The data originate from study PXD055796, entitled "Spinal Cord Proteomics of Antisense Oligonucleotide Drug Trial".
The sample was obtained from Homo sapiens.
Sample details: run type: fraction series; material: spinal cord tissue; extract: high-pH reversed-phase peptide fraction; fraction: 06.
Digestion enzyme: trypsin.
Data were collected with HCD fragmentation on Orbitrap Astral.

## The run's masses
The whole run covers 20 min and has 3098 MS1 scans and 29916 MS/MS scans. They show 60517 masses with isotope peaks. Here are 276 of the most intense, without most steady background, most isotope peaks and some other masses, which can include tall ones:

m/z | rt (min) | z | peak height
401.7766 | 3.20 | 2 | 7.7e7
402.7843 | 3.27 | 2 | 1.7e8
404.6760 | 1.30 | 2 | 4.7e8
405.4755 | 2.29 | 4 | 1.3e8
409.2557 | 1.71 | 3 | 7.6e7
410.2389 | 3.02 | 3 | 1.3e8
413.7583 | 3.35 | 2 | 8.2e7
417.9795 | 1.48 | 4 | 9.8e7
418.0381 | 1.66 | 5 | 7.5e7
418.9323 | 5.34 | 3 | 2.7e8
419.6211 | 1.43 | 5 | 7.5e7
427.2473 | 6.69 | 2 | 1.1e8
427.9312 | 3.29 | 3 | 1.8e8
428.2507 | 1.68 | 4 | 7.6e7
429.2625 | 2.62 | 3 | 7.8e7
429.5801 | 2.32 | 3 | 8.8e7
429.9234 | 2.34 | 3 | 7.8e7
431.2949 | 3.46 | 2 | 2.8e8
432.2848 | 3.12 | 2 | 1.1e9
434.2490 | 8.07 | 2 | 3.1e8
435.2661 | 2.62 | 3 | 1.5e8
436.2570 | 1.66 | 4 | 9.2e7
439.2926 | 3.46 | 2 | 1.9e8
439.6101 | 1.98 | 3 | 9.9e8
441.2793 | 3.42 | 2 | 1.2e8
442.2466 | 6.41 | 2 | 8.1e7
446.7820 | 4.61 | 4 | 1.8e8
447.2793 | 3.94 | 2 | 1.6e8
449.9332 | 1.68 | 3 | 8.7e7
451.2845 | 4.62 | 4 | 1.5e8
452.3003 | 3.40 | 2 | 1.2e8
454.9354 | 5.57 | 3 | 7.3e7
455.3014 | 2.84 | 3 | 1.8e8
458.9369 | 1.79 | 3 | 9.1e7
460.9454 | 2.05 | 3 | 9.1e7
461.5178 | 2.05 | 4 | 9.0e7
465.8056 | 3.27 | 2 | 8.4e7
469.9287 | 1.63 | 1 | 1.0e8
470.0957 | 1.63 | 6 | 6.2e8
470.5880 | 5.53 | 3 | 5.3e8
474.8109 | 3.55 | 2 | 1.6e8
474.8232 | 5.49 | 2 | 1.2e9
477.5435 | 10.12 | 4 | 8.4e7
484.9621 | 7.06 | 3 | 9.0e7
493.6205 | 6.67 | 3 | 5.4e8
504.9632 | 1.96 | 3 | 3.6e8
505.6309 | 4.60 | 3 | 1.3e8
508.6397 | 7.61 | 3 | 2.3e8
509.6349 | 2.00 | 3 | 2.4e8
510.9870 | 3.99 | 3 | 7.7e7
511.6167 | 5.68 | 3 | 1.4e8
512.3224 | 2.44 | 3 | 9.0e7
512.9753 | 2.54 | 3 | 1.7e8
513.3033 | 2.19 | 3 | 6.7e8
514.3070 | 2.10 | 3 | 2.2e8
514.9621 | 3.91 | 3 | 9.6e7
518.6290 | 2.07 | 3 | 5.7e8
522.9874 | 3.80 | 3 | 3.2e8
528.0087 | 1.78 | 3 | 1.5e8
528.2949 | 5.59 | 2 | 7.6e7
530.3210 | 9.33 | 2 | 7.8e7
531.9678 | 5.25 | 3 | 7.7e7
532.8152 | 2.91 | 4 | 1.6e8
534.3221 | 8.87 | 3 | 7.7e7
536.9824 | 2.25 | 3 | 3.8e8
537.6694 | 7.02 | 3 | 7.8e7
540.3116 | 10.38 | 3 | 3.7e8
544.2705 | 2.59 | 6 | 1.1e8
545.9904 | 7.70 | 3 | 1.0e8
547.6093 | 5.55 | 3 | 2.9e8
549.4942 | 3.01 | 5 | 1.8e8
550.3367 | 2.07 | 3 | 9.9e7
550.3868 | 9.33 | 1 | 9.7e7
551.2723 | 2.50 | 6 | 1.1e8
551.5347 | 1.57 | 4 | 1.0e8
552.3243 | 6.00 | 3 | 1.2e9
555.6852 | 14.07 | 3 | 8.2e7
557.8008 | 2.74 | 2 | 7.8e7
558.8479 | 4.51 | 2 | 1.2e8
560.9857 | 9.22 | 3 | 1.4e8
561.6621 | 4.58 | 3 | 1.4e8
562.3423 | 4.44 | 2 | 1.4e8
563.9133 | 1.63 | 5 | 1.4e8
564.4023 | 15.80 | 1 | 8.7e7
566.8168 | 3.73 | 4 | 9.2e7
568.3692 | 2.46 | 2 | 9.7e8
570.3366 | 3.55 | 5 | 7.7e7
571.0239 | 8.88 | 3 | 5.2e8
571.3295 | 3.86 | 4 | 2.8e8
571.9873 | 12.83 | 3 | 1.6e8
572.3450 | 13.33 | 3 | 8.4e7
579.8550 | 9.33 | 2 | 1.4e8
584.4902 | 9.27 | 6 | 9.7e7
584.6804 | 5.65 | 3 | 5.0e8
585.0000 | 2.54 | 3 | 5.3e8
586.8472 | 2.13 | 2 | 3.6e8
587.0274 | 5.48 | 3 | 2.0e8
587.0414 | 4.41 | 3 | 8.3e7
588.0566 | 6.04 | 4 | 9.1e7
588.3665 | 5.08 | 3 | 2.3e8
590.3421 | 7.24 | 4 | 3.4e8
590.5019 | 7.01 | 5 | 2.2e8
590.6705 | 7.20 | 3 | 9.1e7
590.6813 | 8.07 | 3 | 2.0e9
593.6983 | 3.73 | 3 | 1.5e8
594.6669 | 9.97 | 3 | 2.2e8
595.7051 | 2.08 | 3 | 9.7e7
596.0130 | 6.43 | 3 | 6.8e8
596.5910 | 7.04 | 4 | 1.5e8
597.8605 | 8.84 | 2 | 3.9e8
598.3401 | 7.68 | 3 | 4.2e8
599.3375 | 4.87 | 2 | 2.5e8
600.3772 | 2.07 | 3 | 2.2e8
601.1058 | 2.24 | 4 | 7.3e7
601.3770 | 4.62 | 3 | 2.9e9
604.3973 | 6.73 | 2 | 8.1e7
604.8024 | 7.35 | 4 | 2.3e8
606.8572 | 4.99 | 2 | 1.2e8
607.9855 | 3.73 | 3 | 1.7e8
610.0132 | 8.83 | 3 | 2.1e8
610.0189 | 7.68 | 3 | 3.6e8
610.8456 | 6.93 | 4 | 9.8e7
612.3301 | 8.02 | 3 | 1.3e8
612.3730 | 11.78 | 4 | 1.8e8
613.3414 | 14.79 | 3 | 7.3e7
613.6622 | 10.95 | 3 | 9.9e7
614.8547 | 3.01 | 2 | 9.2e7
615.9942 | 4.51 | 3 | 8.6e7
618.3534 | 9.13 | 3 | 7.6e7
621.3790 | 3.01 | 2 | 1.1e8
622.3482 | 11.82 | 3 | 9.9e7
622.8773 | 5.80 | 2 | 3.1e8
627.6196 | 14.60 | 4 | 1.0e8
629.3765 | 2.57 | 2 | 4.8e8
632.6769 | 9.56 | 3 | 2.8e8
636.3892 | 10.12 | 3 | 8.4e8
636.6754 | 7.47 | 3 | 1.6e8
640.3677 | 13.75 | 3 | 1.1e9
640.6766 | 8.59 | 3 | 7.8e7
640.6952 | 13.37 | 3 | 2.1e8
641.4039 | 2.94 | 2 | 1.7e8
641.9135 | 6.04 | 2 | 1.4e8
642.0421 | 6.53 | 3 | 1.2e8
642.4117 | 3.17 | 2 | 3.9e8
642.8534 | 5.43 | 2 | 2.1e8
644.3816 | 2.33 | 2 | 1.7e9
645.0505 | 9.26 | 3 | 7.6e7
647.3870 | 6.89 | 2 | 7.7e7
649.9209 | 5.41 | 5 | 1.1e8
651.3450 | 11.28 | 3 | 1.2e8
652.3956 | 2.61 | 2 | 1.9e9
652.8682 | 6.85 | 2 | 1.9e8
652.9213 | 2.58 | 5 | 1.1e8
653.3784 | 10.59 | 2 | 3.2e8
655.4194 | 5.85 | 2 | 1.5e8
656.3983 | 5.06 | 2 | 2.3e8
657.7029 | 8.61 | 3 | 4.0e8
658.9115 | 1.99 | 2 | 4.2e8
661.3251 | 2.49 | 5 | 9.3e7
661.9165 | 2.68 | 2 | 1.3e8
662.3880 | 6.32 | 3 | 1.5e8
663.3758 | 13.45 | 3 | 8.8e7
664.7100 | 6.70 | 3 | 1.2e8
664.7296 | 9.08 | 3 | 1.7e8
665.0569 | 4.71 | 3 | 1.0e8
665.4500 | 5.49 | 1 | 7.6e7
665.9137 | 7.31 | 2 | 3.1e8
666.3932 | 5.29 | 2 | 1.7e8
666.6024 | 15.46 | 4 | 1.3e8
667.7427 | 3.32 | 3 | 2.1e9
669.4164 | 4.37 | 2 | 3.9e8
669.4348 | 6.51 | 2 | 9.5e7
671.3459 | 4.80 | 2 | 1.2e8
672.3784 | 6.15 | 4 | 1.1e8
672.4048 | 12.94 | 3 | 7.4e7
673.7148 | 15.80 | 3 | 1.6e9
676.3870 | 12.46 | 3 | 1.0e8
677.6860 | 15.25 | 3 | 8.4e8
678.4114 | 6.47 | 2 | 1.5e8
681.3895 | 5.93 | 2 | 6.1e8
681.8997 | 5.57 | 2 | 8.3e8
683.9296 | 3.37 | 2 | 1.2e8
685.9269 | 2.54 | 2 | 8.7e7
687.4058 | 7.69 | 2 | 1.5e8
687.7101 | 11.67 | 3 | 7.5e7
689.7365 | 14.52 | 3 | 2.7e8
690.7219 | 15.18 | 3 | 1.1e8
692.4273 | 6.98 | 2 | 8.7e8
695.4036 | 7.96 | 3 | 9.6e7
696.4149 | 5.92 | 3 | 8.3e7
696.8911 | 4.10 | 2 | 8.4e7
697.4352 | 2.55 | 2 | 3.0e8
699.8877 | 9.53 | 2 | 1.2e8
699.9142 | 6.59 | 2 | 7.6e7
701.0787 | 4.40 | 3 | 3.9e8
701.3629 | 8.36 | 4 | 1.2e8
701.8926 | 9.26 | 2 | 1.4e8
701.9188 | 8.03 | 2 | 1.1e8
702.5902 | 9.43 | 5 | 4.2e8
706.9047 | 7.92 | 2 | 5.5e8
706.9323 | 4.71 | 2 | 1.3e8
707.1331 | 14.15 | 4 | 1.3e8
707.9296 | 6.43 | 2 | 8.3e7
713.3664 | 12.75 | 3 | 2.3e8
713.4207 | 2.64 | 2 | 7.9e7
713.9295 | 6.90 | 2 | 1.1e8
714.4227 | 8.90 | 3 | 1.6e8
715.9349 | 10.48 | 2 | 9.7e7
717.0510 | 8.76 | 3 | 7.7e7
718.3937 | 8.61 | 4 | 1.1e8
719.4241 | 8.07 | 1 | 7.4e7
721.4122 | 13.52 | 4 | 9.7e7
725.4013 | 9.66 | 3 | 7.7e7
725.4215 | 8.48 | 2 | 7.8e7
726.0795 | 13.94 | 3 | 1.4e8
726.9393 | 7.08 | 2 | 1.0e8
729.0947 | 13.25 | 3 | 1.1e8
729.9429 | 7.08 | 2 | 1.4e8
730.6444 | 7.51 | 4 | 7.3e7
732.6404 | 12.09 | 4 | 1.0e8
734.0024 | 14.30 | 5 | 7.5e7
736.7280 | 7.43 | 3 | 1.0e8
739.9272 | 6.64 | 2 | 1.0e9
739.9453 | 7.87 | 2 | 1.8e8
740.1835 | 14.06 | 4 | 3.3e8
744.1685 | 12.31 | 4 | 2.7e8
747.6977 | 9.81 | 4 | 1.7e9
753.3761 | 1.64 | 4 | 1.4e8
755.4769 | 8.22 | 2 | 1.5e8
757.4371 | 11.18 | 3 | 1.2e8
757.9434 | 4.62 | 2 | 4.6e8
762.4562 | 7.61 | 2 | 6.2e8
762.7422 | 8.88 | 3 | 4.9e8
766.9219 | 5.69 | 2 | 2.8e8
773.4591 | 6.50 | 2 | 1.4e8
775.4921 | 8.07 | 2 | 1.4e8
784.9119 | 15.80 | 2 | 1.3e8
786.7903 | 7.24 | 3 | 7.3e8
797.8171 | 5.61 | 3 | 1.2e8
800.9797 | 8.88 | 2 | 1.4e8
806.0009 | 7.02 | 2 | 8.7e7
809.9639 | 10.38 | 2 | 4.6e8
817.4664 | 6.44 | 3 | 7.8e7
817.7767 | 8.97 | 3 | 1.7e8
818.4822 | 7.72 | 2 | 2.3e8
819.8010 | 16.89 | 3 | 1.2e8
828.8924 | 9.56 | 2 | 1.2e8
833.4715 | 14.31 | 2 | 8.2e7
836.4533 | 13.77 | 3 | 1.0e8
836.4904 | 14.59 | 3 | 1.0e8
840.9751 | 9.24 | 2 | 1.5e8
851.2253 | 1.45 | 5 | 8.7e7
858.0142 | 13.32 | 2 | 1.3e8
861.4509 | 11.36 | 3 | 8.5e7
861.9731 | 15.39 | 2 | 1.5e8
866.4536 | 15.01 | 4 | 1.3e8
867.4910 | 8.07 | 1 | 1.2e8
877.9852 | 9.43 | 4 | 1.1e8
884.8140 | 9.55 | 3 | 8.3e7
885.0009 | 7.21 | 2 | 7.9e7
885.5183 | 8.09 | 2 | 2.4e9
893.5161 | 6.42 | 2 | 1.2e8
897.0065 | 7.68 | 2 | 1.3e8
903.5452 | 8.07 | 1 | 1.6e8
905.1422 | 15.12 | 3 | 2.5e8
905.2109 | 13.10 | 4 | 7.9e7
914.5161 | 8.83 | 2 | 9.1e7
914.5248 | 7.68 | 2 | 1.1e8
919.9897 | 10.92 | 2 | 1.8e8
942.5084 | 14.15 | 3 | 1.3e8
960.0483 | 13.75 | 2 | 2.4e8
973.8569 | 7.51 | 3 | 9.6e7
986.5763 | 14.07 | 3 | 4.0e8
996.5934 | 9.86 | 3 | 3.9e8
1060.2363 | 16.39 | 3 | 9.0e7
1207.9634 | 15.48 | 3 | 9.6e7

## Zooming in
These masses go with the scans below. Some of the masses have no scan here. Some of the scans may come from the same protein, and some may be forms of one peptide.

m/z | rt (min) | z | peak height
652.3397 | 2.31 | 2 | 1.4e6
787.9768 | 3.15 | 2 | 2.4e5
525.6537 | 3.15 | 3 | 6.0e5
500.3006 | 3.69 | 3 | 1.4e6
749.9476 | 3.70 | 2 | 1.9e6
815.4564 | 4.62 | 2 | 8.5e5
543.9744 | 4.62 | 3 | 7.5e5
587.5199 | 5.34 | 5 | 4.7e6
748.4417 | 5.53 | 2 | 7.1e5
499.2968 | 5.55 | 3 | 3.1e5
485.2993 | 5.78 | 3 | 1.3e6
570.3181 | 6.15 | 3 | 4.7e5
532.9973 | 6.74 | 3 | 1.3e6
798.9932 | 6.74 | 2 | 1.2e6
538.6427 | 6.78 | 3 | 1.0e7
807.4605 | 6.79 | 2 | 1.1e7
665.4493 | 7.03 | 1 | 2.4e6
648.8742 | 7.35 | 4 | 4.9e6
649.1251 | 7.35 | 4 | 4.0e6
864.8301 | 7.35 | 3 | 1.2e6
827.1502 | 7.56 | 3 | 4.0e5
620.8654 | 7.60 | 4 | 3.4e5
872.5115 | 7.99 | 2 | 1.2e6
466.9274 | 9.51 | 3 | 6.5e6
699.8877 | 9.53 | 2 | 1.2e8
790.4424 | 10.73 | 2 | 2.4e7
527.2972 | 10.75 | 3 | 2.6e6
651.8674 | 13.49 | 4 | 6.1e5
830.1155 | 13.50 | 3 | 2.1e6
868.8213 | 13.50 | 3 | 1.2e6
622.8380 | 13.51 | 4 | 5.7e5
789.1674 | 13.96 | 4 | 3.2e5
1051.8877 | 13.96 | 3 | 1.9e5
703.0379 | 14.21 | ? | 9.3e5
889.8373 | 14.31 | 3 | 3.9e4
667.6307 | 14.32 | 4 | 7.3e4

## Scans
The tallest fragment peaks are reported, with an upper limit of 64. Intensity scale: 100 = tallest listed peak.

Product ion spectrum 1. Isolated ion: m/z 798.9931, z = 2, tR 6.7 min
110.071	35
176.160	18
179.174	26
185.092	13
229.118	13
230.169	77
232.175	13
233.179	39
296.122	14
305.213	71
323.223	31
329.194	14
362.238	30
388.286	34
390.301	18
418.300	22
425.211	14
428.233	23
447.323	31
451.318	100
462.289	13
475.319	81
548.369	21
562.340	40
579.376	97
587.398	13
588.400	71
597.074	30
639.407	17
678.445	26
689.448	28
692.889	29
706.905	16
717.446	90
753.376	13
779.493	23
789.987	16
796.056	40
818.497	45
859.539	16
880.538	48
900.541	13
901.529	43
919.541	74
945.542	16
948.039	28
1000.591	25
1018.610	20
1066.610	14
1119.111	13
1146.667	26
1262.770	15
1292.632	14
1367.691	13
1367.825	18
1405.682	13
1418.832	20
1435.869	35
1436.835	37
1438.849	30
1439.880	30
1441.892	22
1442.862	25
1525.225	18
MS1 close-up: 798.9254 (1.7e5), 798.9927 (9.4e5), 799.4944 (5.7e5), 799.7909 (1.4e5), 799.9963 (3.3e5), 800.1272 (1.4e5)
Fragment ions: 451.32: y1 +K[+304.2071], 579.38: y2 +Q, 678.45: y3 +V, 779.49: y4 +T, 880.54: y5 +T, 362.24: b1 +[+304.2071]-G, 475.32: b2 +L, 588.40: b3 +L, 717.45: b4 +E, 818.50: b5 +T, 919.54: b6 +T, 1018.61: b7 +V, 1146.67: b8 +Q, 901.53: b6-H2O, 1000.59: b7-H2O, 447.32: a2, 689.45: a4, 789.99: p-H2O^2, 305.21: tag ion
Sequence: [+304.2071]-GLLETTVQK[+304.2071] [firm, 99%]

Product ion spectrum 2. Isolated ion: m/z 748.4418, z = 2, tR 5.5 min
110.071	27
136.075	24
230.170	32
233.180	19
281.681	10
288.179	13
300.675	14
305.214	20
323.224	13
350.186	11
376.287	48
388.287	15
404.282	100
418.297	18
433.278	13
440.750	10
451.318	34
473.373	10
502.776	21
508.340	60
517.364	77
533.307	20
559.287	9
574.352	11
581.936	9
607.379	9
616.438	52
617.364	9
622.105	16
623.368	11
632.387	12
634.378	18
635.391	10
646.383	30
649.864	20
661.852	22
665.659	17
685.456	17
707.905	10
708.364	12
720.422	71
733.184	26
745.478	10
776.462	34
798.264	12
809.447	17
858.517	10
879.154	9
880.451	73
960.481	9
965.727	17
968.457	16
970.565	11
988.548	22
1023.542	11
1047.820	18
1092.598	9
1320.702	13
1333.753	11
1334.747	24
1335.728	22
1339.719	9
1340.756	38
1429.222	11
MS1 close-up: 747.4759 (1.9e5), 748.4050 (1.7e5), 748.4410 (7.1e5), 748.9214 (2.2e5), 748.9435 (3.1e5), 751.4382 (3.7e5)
Fragment ions: 451.32: y1 +K[+304.2071], 508.34: y2 +G, 623.37: y3 +D, 720.42: y4 +P, 880.45: y5 +C[+57.0215], 1092.60: y7 +LV, 404.28: b1 +[+304.2071]-V, 517.36: b2 +L, 616.44: b3 +V, 776.46: b4 +C[+57.0215], 988.55: b6 +PD, 376.29: a1, 305.21: tag ion
Sequence: [+304.2071]-VLVC[+57.0215]PDGK[+304.2071] [firm, 99%]

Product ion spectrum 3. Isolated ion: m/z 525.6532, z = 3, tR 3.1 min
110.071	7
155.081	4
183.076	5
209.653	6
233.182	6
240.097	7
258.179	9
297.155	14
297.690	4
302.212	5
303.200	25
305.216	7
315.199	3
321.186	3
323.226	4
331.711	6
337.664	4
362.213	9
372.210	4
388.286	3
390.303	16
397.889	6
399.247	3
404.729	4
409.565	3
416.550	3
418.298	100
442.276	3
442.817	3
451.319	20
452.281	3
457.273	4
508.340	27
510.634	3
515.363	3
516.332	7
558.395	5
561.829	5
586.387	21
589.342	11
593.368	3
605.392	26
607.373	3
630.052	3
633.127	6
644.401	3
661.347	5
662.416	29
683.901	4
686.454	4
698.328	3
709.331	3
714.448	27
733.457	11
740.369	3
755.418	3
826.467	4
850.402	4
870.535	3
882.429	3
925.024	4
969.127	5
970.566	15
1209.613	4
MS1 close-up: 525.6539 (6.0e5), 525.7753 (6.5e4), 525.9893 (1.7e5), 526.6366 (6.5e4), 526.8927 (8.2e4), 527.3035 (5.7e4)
Fragment ions: 451.32: y1 +K[+304.2071], 508.34: y2 +G, 605.39: y3 +P, 303.20: y3^2, 662.42: y4 +G, 331.71: y4^2, 733.46: y5 +A, 418.30: b1 +[+304.2071]-I, 586.39: b3 +PA, 714.45: b4 +Q, 970.57: b7 +QAG, 644.40: y4-H2O, 390.30: a1, 558.40: a3, 686.45: a4, 155.08: internal-GP, 297.16: internal-PAQ, 305.22: tag ion
Sequence: [+304.2071]-IPAQQAGPGK[+304.2071] [firm, 99%]

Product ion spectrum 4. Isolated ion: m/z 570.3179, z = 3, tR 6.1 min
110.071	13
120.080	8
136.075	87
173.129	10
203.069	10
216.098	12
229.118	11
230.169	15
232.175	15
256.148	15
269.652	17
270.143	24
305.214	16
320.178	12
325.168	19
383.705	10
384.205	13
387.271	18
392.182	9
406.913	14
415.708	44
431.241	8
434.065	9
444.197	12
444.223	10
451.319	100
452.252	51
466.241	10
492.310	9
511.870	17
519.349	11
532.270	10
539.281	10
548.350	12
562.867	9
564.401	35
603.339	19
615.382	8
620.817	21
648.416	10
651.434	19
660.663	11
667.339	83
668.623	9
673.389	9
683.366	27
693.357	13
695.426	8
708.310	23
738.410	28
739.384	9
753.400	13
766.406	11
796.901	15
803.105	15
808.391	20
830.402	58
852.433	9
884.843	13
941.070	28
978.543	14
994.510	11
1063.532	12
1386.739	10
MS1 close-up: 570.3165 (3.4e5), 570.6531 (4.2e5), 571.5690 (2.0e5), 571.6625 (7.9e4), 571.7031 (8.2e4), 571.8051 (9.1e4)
Fragment ions: 451.32: y1 +K[+304.2071], 564.40: y2 +L, 651.43: y3 +S, 452.25: b1 +[+304.2071]-M[+15.9949], 539.28: b2 +S, 667.34: b3 +Q, 830.40: b4 +Y, 603.34: b3-CH4SO, 766.41: b4-CH4SO, 994.51: b6-CH4SO, 392.18: internal-YLD, 136.08: imm Y, 305.21: tag ion
Sequence: [+304.2071]-M[+15.9949]SQYLDSLK[+304.2071] [firm, 99%]

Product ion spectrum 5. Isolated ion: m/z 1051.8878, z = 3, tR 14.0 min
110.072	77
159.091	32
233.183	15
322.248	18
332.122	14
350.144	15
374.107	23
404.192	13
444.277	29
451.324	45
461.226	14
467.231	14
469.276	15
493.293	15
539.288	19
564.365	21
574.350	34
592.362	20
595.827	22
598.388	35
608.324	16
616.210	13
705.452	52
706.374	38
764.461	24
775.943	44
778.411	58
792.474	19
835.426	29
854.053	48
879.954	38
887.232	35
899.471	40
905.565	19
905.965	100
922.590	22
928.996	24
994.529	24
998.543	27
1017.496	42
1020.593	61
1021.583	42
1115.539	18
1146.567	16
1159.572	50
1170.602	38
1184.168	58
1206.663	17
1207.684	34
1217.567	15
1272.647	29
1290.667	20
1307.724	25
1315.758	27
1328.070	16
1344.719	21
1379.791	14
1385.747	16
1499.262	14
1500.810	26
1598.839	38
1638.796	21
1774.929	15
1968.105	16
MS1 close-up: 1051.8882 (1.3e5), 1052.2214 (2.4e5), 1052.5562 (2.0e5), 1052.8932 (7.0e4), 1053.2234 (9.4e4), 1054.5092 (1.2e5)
Fragment ions: 451.32: y1 +K[+304.2071], 598.39: y2 +F, 1017.50: y6, 1159.57: y8 +AA, 1272.65: y9 +L, 1385.75: y10 +L, 1598.84: y12 +NV, 905.97: y14^2 +PN[+0.9840], 493.29: b2 +[+304.2071]-ST, 592.36: b3 +V, 705.45: b4 +L, 792.47: b5 +S, 905.57: b6 +L, 1020.59: b7 +D, 1206.66: b8 +W, 778.41: b11^2 +HPN[+0.9840], 835.43: b12^2 +N, 574.35: b3-H2O, 564.37: a3, 350.14: internal-HPN[+0.9840], 110.07: imm H, 159.09: imm W
Sequence: [+304.2071]-STVLSLDWHPN[+0.9840]NVLLAAGSC[+57.0215]DFK[+304.2071] [good, 90%]

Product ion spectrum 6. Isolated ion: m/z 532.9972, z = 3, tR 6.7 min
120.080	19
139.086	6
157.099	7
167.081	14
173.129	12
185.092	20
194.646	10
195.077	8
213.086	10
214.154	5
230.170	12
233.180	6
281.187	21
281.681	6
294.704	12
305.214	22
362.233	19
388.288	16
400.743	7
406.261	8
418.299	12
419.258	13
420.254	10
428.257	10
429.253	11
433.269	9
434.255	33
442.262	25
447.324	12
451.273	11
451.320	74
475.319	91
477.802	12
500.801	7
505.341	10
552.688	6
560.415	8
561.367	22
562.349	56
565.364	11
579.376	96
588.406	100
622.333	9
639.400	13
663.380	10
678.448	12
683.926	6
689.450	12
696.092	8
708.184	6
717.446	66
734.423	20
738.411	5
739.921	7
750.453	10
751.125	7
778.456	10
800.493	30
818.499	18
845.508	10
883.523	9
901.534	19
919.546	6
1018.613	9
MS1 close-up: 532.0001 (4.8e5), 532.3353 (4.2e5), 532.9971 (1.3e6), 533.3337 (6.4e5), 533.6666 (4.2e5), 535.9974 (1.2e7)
Same neutral mass as scan 1, in a different charge state and at about the same time. The peaks in common include that scan's b3, b4, b5, b6, b7, y1, y2 and y3.
Fragment ions: 451.32: y1 +K[+304.2071], 579.38: y2 +Q, 678.45: y3 +V, 362.23: b1 +[+304.2071]-G, 475.32: b2 +L, 588.41: b3 +L, 717.45: b4 +E, 818.50: b5 +T, 919.55: b6 +T, 1018.61: b7 +V, 561.37: y2-H2O, 562.35: y2-NH3, 281.68: y2-NH3^2, 800.49: b5-H2O, 901.53: b6-H2O, 447.32: a2, 560.42: a3, 689.45: a4, 305.21: tag ion
Sequence: [+304.2071]-GLLETTVQK[+304.2071] [firm, 99%]

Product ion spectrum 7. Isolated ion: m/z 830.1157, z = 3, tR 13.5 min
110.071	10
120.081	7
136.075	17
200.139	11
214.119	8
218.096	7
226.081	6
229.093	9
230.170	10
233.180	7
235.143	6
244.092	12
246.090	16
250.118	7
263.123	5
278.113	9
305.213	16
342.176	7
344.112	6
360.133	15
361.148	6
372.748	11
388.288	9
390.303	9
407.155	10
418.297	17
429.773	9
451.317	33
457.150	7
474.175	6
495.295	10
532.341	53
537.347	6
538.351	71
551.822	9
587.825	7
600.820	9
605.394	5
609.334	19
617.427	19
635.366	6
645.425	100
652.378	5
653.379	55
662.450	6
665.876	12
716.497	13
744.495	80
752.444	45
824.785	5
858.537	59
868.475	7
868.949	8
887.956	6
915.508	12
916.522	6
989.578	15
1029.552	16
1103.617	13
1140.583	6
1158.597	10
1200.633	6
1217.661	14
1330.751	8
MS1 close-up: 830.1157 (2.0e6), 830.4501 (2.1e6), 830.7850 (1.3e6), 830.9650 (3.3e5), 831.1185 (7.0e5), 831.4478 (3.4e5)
Fragment ions: 451.32: y1 +K[+304.2071], 538.35: y2 +S, 653.38: y3 +D, 752.44: y4 +V, 915.51: y5 +Y, 1029.55: y6 +N, 1158.60: y7 +E, 418.30: b1 +[+304.2071]-L, 532.34: b2 +N, 645.43: b3 +L, 744.50: b4 +V, 858.54: b5 +N, 989.58: b6 +M, 1103.62: b7 +N, 1217.66: b8 +N, 1330.75: b9 +I, 635.37: y3-H2O, 1140.58: y7-H2O, 1200.63: b8-NH3, 390.30: a1, 617.43: a3, 716.50: a4, 214.12: internal-VN, 218.10: internal-NM-CO, 226.08: internal-EN-H2O, 229.09: internal-NN, 244.09: internal-EN, 246.09: internal-NM, 250.12: internal-NY-CO, 278.11: internal-NY, 342.18: internal-NNI, 360.13: internal-NMN, 407.16: internal-ENY, 474.18: internal-NMNN, 136.08: imm Y, 305.21: tag ion
Sequence: [+304.2071]-LNLVNMNNIENYVDSK[+304.2071] [firm, 99%]

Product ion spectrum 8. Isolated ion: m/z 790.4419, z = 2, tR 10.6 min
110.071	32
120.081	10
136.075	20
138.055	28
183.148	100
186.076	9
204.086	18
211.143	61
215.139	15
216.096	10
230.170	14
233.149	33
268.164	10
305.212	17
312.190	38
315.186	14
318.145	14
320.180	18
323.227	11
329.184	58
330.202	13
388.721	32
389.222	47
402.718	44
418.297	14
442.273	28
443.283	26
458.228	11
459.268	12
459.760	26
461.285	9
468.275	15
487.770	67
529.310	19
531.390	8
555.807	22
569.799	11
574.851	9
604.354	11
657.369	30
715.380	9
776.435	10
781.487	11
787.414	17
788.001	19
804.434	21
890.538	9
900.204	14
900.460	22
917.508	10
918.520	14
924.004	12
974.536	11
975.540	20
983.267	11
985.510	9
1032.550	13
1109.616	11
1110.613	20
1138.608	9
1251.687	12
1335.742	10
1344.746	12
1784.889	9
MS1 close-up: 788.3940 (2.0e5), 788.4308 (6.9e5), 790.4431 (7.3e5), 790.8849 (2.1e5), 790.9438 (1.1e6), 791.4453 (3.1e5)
Fragment ions: 233.15: y2 +TL, 443.28: y4 +PI, 1138.61: y10, 442.27: b1 +[+304.2071]-H, 529.31: b2 +S, 657.37: b3 +Q, 804.43: b4 +F, 917.51: b5 +I, 459.27: b5^2, 974.54: b6 +G, 487.77: b6^2, 215.14: y2-H2O, 787.41: b4-NH3, 776.44: a4, 312.19: internal-PIT, 318.15: internal-GYP, 110.07: imm H, 120.08: imm F, 136.08: imm Y, 305.21: tag ion
Sequence: [+304.2071]-HSQFIGYPITL [fair, 65%]; [+304.2071]-HSQFLGYPITL [speculative, 35%]

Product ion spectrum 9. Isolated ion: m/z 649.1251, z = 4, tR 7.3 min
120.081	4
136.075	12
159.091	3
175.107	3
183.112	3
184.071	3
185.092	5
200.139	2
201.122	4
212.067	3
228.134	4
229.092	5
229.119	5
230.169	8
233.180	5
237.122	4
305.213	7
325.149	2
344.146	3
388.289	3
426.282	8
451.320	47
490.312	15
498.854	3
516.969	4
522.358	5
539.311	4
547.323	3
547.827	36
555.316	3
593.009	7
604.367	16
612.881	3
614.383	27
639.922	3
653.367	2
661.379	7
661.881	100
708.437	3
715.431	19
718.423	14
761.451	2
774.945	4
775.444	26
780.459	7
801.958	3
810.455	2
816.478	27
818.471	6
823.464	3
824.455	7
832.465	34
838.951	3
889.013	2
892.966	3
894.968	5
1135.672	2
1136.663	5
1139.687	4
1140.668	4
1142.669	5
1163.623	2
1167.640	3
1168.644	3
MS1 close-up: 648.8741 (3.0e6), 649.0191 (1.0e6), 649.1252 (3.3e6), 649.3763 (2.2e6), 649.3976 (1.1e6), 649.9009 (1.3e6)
Fragment ions: 451.32: y1 +K[+304.2071], 614.38: y2 +Y, 715.43: y3 +T, 816.48: y4 +T, 426.28: b2^2 +[+304.2071]-NK[+304.2071], 490.31: b3^2 +Q, 547.83: b4^2 +D, 604.37: b5^2 +L, 661.88: b6^2 +D, 718.42: b7^2 +I, 775.44: b8^2 +N, 832.47: b9^2 +N, 889.01: b10^2 +I, 539.31: b4-NH3^2, 653.37: b6-NH3^2, 823.46: b9-H2O^2, 200.14: internal-IN-CO, 201.12: internal-DL-CO, 228.13: internal-IN, 229.09: internal-NN, 229.12: internal-DL, 344.15: internal-DLD, 136.08: imm Y, 305.21: tag ion
Sequence: [+304.2071]-NK[+304.2071]QDLDINNITTYK[+304.2071] isolated at M+1 [firm, 99%]

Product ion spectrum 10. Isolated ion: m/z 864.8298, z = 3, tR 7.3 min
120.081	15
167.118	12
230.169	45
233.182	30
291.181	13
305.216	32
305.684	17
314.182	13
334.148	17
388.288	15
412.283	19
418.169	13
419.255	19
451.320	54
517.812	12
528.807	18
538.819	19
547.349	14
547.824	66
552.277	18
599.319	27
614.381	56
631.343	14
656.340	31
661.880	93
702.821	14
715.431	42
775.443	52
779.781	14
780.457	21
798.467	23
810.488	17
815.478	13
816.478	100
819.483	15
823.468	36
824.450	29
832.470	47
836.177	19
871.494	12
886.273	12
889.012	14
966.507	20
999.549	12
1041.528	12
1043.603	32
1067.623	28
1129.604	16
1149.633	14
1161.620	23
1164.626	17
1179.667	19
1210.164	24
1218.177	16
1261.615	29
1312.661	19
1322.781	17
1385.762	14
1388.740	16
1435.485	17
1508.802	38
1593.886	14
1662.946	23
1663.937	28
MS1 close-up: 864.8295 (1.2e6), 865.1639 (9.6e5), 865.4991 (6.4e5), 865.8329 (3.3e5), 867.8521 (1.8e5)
Fragment ions: 451.32: y1 +K[+304.2071], 614.38: y2 +Y, 715.43: y3 +T, 816.48: y4 +T, 1043.60: y6 +NI, 1385.76: y9 +DIN, 419.26: b1 +[+304.2071]-N, 547.82: b4^2 +K[+304.2071]QD, 661.88: b6^2 +LD, 775.44: b8^2 +IN, 1663.94: b9 +N, 832.47: b9^2, 889.01: b10^2 +I, 798.47: y4-H2O, 538.82: b4-H2O^2, 823.47: b9-H2O^2, 305.22: tag ion
Sequence: [+304.2071]-NK[+304.2071]QDLDINNITTYK[+304.2071] [firm, 99%]

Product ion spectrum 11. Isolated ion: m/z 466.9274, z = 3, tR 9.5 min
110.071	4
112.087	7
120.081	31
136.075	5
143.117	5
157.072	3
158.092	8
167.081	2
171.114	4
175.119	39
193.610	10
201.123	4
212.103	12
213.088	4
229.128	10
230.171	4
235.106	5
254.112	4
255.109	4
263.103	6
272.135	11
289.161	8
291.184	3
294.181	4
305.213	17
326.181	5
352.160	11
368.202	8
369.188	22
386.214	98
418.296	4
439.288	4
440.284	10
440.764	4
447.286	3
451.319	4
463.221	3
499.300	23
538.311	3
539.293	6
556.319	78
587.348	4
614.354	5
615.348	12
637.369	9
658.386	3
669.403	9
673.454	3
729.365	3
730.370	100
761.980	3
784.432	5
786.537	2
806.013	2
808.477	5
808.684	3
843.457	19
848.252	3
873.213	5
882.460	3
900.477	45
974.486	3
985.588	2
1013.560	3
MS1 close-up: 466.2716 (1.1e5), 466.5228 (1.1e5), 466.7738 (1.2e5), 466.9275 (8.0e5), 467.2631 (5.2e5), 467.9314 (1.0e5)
Fragment ions: 175.12: y1 +R, 289.16: y2 +N, 386.21: y3 +P, 193.61: y3^2, 499.30: y4 +L, 556.32: y5 +G, 669.40: y6 +L, 784.43: y7 +D, 615.35: b2 +[+304.2071]-YF, 730.37: b3 +D, 843.46: b4 +L, 900.48: b5 +G, 1013.56: b6 +L, 158.09: y1-NH3, 272.14: y2-NH3, 368.20: y3-H2O, 369.19: y3-NH3, 539.29: y5-NH3, 882.46: b5-H2O, 440.28: a1, 587.35: a2, 143.12: internal-LG-CO, 171.11: internal-LG, 212.10: internal-PN, 235.11: internal-FD-CO, 263.10: internal-FD, 112.09: imm R-NH3, 120.08: imm F, 136.08: imm Y, 305.21: tag ion
Sequence: [+304.2071]-YFDLGLPNR [firm, 99%]

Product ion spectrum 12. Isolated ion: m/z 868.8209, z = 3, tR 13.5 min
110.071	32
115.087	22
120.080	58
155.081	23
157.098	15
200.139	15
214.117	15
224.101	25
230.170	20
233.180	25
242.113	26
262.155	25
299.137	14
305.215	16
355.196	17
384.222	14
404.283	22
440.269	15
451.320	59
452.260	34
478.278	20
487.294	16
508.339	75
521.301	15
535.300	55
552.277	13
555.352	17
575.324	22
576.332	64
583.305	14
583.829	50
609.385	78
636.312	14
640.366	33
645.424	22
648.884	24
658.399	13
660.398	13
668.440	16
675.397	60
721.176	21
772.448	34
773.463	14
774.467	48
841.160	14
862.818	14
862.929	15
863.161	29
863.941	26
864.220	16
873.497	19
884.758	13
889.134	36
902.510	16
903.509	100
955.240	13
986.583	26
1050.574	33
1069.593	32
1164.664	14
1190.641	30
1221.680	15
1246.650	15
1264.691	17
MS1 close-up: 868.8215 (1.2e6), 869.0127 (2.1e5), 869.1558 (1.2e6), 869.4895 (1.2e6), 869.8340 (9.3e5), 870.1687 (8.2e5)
Fragment ions: 451.32: y1 +K[+304.2071], 508.34: y2 +G, 609.39: y3 +T, 772.45: y4 +Y, 873.50: y5 +T, 986.58: y6 +L, 404.28: b1 +[+304.2071]-V, 576.33: b3 +GD, 675.40: b4 +V, 774.47: b5 +V, 903.51: b6 +E, 1050.57: b7 +F, 1264.69: b9 +R[+0.9840]G, 1190.64: b8-NH3, 862.82: p-H2O^3, 155.08: internal-GP, 224.10: internal-GPS-H2O, 242.11: internal-GPS, 299.14: internal-GPSG, 355.20: internal-PSGL, 120.08: imm F, 305.22: tag ion, 863.16: p-H2O^3 M+1
Sequence: [+304.2071]-VGDVVEFR[+0.9840]GPSGLLTYTGK[+304.2071] [good, 90%]

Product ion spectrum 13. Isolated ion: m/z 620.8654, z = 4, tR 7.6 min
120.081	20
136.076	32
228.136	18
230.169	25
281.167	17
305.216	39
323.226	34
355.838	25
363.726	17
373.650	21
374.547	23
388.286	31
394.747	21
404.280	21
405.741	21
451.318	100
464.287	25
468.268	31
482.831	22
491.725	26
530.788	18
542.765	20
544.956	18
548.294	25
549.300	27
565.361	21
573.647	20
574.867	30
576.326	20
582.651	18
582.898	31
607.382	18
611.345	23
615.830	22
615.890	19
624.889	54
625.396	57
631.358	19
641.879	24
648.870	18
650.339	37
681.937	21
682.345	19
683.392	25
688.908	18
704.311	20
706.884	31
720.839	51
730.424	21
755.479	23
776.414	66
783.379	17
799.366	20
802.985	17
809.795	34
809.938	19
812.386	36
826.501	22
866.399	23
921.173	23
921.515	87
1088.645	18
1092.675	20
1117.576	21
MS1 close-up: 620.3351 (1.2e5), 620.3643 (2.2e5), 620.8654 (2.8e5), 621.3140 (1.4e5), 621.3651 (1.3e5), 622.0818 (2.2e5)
Fragment ions: 451.32: y1 +K[+304.2071], 624.89: y5^2, 548.29: b2 +[+304.2071]-QD, 776.41: b4 +LD, 1117.58: b7 +INN, 565.36: y4-H2O^2, 615.89: y5-H2O^2, 136.08: imm Y, 305.22: tag ion, 549.30: b2 M+1, 625.40: y5^2 M+1
Sequence: [+304.2071]-QDLDINNITTYK[+304.2071]K[+304.2071] isolated at M+2 [fair, 65%]; something else [speculative, 35%]

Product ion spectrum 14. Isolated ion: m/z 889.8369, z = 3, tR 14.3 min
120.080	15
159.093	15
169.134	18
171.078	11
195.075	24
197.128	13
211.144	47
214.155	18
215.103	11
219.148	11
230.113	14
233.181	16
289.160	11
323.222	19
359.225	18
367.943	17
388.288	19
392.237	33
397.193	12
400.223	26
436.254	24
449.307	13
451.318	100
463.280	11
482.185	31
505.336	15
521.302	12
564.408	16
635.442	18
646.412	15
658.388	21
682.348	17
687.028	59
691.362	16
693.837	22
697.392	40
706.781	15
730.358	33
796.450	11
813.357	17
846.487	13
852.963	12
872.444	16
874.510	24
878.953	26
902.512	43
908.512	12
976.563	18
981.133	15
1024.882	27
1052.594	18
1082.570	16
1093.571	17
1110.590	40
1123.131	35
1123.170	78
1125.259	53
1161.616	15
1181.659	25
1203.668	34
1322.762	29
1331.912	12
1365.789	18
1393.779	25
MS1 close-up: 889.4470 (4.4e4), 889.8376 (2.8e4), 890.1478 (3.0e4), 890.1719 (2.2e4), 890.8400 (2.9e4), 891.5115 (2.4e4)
Fragment ions: 451.32: y1 +K[+304.2071], 564.41: y2 +I, 635.44: y3 +A, 1110.59: b6, 1322.76: b8 +VL, 1393.78: b9 +A, 697.39: b9^2, 902.51: b13^2, 846.49: y5-H2O, 908.51: y14-H2O^2, 1093.57: b6-NH3, 1365.79: a9, 120.08: imm F
Sequence: [+304.2071]-REMIFEVLAPLAENDAIK[+304.2071] [good, 90%]

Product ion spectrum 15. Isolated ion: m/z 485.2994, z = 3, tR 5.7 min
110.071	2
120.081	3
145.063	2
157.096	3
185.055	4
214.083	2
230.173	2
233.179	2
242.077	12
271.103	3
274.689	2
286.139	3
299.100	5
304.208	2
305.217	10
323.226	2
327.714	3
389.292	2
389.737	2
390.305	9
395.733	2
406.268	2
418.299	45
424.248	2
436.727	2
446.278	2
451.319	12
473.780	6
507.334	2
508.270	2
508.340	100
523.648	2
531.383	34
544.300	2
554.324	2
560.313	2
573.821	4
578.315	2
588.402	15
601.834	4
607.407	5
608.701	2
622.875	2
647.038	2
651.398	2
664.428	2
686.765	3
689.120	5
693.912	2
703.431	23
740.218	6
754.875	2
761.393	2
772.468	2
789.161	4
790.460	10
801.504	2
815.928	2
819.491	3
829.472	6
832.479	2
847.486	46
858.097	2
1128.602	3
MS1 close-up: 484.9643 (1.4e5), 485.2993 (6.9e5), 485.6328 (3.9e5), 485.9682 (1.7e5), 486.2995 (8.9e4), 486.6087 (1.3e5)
Fragment ions: 451.32: y1 +K[+304.2071], 508.34: y2 +G, 607.41: y3 +V, 304.21: y3^2, 664.43: y4 +G, 418.30: b1 +[+304.2071]-L, 531.38: b2 +I, 588.40: b3 +G, 703.43: b4 +D, 790.46: b5 +S, 847.49: b6 +G, 829.47: b6-H2O, 390.31: a1, 819.49: a6, 157.10: internal-GV, 286.14: internal-IGD
Sequence: [+304.2071]-LIGDSGVGK[+304.2071] [tentative, 40%]; [+304.2071]-ILGDSGVGK[+304.2071] [tentative, 40%]; [+304.2071]-IIGDSGVGK[+304.2071] [speculative, 20%]

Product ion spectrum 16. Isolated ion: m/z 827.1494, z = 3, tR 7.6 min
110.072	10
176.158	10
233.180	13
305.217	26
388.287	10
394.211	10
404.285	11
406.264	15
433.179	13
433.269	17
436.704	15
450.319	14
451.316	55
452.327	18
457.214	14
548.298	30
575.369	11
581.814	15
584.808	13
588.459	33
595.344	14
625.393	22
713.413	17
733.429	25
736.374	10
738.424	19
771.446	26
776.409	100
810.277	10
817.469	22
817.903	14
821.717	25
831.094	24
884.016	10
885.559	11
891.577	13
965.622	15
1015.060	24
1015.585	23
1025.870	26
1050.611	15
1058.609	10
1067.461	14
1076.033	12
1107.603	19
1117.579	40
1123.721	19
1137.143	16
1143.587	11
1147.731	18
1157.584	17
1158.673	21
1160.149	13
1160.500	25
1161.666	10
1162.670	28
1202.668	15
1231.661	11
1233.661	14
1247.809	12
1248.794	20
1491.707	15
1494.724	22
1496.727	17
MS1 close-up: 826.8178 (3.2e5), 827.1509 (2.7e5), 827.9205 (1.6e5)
Fragment ions: 451.32: y1 +K[+304.2071], 1147.73: y4 +TYK[+304.2071], 433.27: b1 +[+304.2071]-Q, 548.30: b2 +D, 776.41: b4 +LD, 1117.58: b7 +INN
Sequence: [+304.2071]-QDLDINNITTYK[+304.2071]K[+304.2071] isolated at M+1 [firm, 99%]

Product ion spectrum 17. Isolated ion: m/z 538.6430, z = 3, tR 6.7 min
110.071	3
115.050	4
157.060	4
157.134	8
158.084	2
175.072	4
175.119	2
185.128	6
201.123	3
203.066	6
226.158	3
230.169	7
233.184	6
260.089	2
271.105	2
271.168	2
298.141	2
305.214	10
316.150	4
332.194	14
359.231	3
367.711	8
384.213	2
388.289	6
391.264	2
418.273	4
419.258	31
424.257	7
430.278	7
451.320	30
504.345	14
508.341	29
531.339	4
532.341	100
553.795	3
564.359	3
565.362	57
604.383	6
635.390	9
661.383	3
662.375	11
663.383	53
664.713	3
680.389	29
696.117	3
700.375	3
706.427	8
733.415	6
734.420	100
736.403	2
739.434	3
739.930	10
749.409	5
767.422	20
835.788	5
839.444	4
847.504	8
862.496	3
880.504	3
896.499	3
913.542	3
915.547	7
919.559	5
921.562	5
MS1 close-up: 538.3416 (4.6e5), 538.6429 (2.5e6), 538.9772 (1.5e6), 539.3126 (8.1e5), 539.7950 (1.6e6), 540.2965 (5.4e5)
Fragment ions: 451.32: y1 +K[+304.2071], 508.34: y2 +G, 565.36: y3 +G, 680.39: y4 +D, 767.42: y5 +S, 384.21: y5^2, 880.50: y6 +L, 419.26: b1 +[+304.2071]-N, 532.34: b2 +I, 663.38: b3 +M, 734.42: b4 +A, 847.50: b5 +L, 662.38: y4-H2O, 749.41: y5-H2O, 862.50: y6-H2O, 391.26: a1, 504.35: a2, 635.39: a3, 706.43: a4, 115.05: internal-GG, 157.13: internal-AL-CO, 175.07: internal-SD-CO, 185.13: internal-AL, 201.12: internal-LS, 203.07: internal-SD, 260.09: internal-SDG, 298.14: internal-LSD-H2O, 316.15: internal-LSD, 305.21: tag ion
Sequence: [+304.2071]-NIMALSDGGK[+304.2071] [firm, 99%]

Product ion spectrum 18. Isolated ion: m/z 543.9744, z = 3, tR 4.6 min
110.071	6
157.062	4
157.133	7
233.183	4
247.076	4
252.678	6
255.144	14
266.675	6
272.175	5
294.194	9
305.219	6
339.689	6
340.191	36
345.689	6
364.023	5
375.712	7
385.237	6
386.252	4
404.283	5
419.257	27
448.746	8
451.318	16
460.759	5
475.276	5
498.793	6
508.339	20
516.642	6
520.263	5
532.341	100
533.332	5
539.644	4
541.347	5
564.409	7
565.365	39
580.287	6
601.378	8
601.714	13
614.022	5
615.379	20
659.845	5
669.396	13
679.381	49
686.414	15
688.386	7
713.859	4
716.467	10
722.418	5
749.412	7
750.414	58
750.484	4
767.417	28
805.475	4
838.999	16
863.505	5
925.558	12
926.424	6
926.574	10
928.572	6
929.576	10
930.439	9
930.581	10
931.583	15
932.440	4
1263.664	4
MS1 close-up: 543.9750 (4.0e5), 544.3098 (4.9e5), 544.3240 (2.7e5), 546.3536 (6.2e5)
Against scan 17, this peptide measures about 15.99 Da heavier. Recurring here: scan 17's b1, b2, y1, y2, y3 and y5. Moved by the same mass: scan 17's b3 to 679.38, b4 to 750.41, b5 to 863.51.
Fragment ions: 451.32: y1 +K[+304.2071], 508.34: y2 +G, 565.37: y3 +G, 767.42: y5 +SD, 419.26: b1 +[+304.2071]-N, 532.34: b2 +I, 679.38: b3 +M[+15.9949], 750.41: b4 +A, 863.51: b5 +L, 749.41: y5-H2O, 615.38: b3-CH4SO, 686.41: b4-CH4SO, 722.42: a4
Sequence: [+304.2071]-NIM[+15.9949]ALSDGGK[+304.2071] [firm, 99%]

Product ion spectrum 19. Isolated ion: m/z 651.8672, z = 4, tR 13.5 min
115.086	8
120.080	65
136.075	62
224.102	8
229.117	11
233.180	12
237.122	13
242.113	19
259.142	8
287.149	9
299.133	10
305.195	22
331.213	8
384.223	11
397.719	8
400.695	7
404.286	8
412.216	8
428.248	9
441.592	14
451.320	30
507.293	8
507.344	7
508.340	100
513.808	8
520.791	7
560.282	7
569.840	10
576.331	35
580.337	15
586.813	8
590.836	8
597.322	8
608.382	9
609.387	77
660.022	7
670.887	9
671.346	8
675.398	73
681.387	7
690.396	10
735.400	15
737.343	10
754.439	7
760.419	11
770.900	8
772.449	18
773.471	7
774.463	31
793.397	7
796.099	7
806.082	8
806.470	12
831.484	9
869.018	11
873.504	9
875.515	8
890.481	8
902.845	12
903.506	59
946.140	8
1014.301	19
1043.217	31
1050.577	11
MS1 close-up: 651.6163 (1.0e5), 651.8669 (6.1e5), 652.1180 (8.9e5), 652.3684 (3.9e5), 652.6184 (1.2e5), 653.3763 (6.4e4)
Fragment ions: 451.32: y1 +K[+304.2071], 508.34: y2 +G, 609.39: y3 +T, 305.20: y3^2, 772.45: y4 +Y, 873.50: y5 +T, 670.89: y10^2, 404.29: b1 +[+304.2071]-V, 576.33: b3 +GD, 675.40: b4 +V, 774.46: b5 +V, 903.51: b6 +E, 1050.58: b7 +F, 754.44: y4-H2O, 428.25: y5-H2O^2, 569.84: y8-H2O^2, 690.40: y11-H2O^2, 875.52: a6, 224.10: internal-GPS-H2O, 229.12: internal-VE, 242.11: internal-GPS, 299.13: internal-GPSG, 120.08: imm F, 136.08: imm Y
Sequence: [+304.2071]-VGDVVEFRGPSGLLTYTGK[+304.2071] isolated at M+1 [good, 90%]

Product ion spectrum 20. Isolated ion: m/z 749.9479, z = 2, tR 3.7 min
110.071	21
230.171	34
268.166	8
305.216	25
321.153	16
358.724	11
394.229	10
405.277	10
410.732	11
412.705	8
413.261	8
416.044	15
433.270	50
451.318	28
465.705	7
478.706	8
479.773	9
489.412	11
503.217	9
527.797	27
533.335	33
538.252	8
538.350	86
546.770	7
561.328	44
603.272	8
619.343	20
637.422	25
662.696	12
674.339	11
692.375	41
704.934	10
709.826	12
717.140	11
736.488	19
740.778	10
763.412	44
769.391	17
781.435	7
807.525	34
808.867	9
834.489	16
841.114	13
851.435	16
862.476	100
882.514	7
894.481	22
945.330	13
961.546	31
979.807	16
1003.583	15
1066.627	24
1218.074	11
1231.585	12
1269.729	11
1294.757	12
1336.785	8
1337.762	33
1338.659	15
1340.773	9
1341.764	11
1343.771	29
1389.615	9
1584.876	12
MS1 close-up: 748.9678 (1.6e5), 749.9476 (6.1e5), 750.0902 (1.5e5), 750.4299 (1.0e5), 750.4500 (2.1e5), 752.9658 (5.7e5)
Fragment ions: 451.32: y1 +K[+304.2071], 538.35: y2 +S, 637.42: y3 +V, 736.49: y4 +V, 807.53: y5 +A, 1066.63: y7 +QM, 433.27: b1 +[+304.2071]-Q, 561.33: b2 +Q, 692.38: b3 +M, 763.41: b4 +A, 862.48: b5 +V, 961.55: b6 +V, 405.28: a1, 533.34: a2, 305.22: tag ion
Sequence: [+304.2071]-QQMAVVSK[+304.2071] [firm, 99%]

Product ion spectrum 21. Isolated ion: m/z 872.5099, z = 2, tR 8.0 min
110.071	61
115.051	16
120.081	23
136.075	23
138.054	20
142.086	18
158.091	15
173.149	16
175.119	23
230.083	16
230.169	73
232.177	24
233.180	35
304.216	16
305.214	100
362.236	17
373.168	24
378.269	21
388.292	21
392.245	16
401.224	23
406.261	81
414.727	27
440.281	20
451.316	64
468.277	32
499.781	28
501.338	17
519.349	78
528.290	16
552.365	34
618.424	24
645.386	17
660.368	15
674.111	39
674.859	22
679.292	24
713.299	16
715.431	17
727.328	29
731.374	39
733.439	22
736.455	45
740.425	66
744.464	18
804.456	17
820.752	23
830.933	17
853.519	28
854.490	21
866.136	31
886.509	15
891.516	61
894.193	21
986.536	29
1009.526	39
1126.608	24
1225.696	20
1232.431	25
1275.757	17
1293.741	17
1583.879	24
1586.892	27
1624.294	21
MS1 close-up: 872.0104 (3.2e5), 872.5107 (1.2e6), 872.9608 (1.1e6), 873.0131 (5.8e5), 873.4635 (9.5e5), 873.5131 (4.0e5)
Fragment ions: 451.32: y1 +K[+304.2071], 552.37: y2 +T, 740.43: y4 +GM, 853.52: y5 +I, 1126.61: y8 +DTG, 1225.70: y9 +V, 406.26: b1 +[+304.2071]-T, 519.35: b2 +I, 618.42: b3 +V, 733.44: b4 +D, 891.52: b6 +TG, 501.34: b2-H2O, 715.43: b4-H2O, 378.27: a1, 373.17: internal-VDTG, 305.21: tag ion
Sequence: [+304.2071]-TIVDTGIGMTK[+304.2071] [tentative, 50%]; [+304.2071]-TLVDTGIGMTK[+304.2071] [tentative, 50%]

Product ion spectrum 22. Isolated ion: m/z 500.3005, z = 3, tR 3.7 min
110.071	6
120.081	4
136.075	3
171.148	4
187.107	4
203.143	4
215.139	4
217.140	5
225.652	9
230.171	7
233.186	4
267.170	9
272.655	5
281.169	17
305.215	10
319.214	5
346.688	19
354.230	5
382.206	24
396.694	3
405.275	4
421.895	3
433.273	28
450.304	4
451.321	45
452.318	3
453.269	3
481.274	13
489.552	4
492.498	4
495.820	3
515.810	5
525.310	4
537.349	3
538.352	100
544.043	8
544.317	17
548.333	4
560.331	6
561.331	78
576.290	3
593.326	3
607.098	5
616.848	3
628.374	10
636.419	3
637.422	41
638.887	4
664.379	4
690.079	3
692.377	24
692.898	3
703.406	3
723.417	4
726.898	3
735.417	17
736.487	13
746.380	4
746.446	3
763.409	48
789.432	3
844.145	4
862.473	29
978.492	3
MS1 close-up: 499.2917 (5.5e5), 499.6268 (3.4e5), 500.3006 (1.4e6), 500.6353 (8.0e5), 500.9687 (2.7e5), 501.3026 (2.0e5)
The same neutral mass as scan 20, at another charge and at about the same time. The peaks in common include scan 20's b2, b3, b4, b5, y1, y2, y3 and y4.
Fragment ions: 451.32: y1 +K[+304.2071], 538.35: y2 +S, 637.42: y3 +V, 319.21: y3^2, 736.49: y4 +V, 433.27: b1 +[+304.2071]-Q, 561.33: b2 +Q, 692.38: b3 +M, 763.41: b4 +A, 862.47: b5 +V, 746.38: b4-NH3, 405.28: a1, 664.38: a3, 735.42: a4, 187.11: internal-VS, 305.22: tag ion
Sequence: [+304.2071]-QQMAVVSK[+304.2071] [firm, 99%]

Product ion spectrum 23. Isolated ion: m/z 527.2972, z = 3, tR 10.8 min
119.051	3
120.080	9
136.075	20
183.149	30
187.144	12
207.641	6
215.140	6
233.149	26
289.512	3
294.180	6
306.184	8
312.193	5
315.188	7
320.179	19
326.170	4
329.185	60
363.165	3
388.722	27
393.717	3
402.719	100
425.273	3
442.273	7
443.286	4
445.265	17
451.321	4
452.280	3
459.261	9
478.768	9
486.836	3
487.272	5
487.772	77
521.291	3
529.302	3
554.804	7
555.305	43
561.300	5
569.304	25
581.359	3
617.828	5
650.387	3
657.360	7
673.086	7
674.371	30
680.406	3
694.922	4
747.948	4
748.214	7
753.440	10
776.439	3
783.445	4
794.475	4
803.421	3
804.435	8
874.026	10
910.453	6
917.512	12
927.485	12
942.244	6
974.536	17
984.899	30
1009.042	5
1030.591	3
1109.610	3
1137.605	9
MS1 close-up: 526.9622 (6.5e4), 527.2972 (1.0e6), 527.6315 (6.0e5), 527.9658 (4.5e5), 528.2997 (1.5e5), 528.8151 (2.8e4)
Fragment ions: 233.15: y2 +TL, 443.29: y4 +PI, 442.27: b1 +[+304.2071]-H, 529.30: b2 +S, 657.36: b3 +Q, 329.19: b3^2, 804.44: b4 +F, 402.72: b4^2, 917.51: b5 +I, 459.26: b5^2, 974.54: b6 +G, 487.77: b6^2, 1137.61: b7 +Y, 569.30: b7^2, 617.83: b8^2 +P, 674.37: b9^2 +I, 215.14: y2-H2O, 425.27: y4-H2O, 320.18: b3-H2O^2, 393.72: b4-H2O^2, 478.77: b6-H2O^2, 776.44: a4, 1109.61: a7, 521.29: p-H2O^3, 294.18: internal-PIT-H2O, 312.19: internal-PIT, 363.17: internal-SQF, 120.08: imm F, 136.08: imm Y
Sequence: [+304.2071]-HSQFIGYPITL [fair, 65%]; [+304.2071]-HSQFLGYPITL [speculative, 35%]

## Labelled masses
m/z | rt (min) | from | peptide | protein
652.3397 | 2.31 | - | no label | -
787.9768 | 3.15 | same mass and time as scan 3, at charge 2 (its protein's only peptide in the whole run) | [+304.2071]-IPAQQAGPGK[+304.2071] | PCLO (rests on one peptide)
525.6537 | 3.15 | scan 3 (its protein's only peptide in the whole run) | [+304.2071]-IPAQQAGPGK[+304.2071] | PCLO (rests on one peptide)
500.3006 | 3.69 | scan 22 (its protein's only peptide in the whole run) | [+304.2071]-QQMAVVSK[+304.2071] | AMT (rests on one peptide)
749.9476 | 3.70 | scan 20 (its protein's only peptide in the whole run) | [+304.2071]-QQMAVVSK[+304.2071] | AMT (rests on one peptide)
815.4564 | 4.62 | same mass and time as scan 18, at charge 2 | [+304.2071]-NIM[+15.9949]ALSDGGK[+304.2071] | CALB1
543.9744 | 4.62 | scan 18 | [+304.2071]-NIM[+15.9949]ALSDGGK[+304.2071] | CALB1
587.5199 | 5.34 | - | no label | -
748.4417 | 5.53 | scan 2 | [+304.2071]-VLVC[+57.0215]PDGK[+304.2071] | IDH2 (or a close relative)
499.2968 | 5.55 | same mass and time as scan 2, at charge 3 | [+304.2071]-VLVC[+57.0215]PDGK[+304.2071] | IDH2 (or a close relative)
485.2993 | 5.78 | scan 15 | [+304.2071]-LIGDSGVGK[+304.2071] (I or L uncertain) | RAB8B (or a close relative)
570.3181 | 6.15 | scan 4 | [+304.2071]-M[+15.9949]SQYLDSLK[+304.2071] | CYB5R1
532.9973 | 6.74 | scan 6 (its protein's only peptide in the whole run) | [+304.2071]-GLLETTVQK[+304.2071] | SART1 (rests on one peptide)
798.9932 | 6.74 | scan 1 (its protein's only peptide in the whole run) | [+304.2071]-GLLETTVQK[+304.2071] | SART1 (rests on one peptide)
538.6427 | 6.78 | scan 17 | [+304.2071]-NIMALSDGGK[+304.2071] | CALB1
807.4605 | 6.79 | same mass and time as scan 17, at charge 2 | [+304.2071]-NIMALSDGGK[+304.2071] | CALB1
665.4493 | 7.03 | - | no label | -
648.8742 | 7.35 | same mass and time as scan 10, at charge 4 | [+304.2071]-NK[+304.2071]QDLDINNITTYK[+304.2071] | CALB1
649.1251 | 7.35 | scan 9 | [+304.2071]-NK[+304.2071]QDLDINNITTYK[+304.2071] isolated at M+1 | CALB1
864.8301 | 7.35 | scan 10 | [+304.2071]-NK[+304.2071]QDLDINNITTYK[+304.2071] | CALB1
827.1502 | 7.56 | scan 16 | [+304.2071]-QDLDINNITTYK[+304.2071]K[+304.2071] isolated at M+1 | CALB1
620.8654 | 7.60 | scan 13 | [+304.2071]-QDLDINNITTYK[+304.2071]K[+304.2071] isolated at M+2 (uncertain) | CALB1, if the peptide is right
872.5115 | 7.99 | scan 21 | [+304.2071]-TIVDTGIGMTK[+304.2071] (I or L uncertain) | HSP90AA1 (or a close relative)
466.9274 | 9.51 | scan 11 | [+304.2071]-YFDLGLPNR | IDH2
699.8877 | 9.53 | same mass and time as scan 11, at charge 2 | [+304.2071]-YFDLGLPNR | IDH2
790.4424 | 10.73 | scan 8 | [+304.2071]-HSQFIGYPITL (I or L uncertain) | HSP90AA1 (or a close relative)
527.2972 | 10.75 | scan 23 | [+304.2071]-HSQFIGYPITL (I or L uncertain) | HSP90AA1 (or a close relative)
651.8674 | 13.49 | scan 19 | [+304.2071]-VGDVVEFRGPSGLLTYTGK[+304.2071] isolated at M+1 | CYB5R1
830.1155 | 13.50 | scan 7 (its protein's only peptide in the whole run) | [+304.2071]-LNLVNMNNIENYVDSK[+304.2071] | FGL2 (rests on one peptide)
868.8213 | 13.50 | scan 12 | [+304.2071]-VGDVVEFR[+0.9840]GPSGLLTYTGK[+304.2071] | CYB5R1
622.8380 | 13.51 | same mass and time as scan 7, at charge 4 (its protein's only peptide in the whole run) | [+304.2071]-LNLVNMNNIENYVDSK[+304.2071] | FGL2 (rests on one peptide)
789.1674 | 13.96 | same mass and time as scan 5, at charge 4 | [+304.2071]-STVLSLDWHPN[+0.9840]NVLLAAGSC[+57.0215]DFK[+304.2071] | ARPC1A (or a close relative)
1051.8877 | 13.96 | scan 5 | [+304.2071]-STVLSLDWHPN[+0.9840]NVLLAAGSC[+57.0215]DFK[+304.2071] | ARPC1A (or a close relative)
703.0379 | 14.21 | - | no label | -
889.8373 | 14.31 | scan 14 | [+304.2071]-REMIFEVLAPLAENDAIK[+304.2071] | RAP1GDS1
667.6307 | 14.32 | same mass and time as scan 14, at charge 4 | [+304.2071]-REMIFEVLAPLAENDAIK[+304.2071] | RAP1GDS1

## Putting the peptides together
- Scans 2 and 11: 2 peptides of Isocitrate dehydrogenase [NADP], mitochondrial (IDH2, P48735). These scans cover residues 81-89 and 333-340 of its 452 residues. 1 of the peptides could also come from a close relative.
- Scans 4, 12 and 19: 2 peptides of NADH-cytochrome b5 reductase 1 (CYB5R1, Q9UHQ9). These scans cover residues 131-158 of its 305 residues.
- Scans 8, 21 and 23: 2 peptides of Heat shock protein HSP 90-alpha (HSP90AA1, P07900). These scans cover residues 90-100 and 210-220 of its 732 residues. Each could also come from a close relative.
- Scans 9, 10, 16, 17 and 18: 3 peptides of Calbindin (CALB1, P05937). These scans cover residues 222-246 of its 261 residues. Scan 13 may belong here too.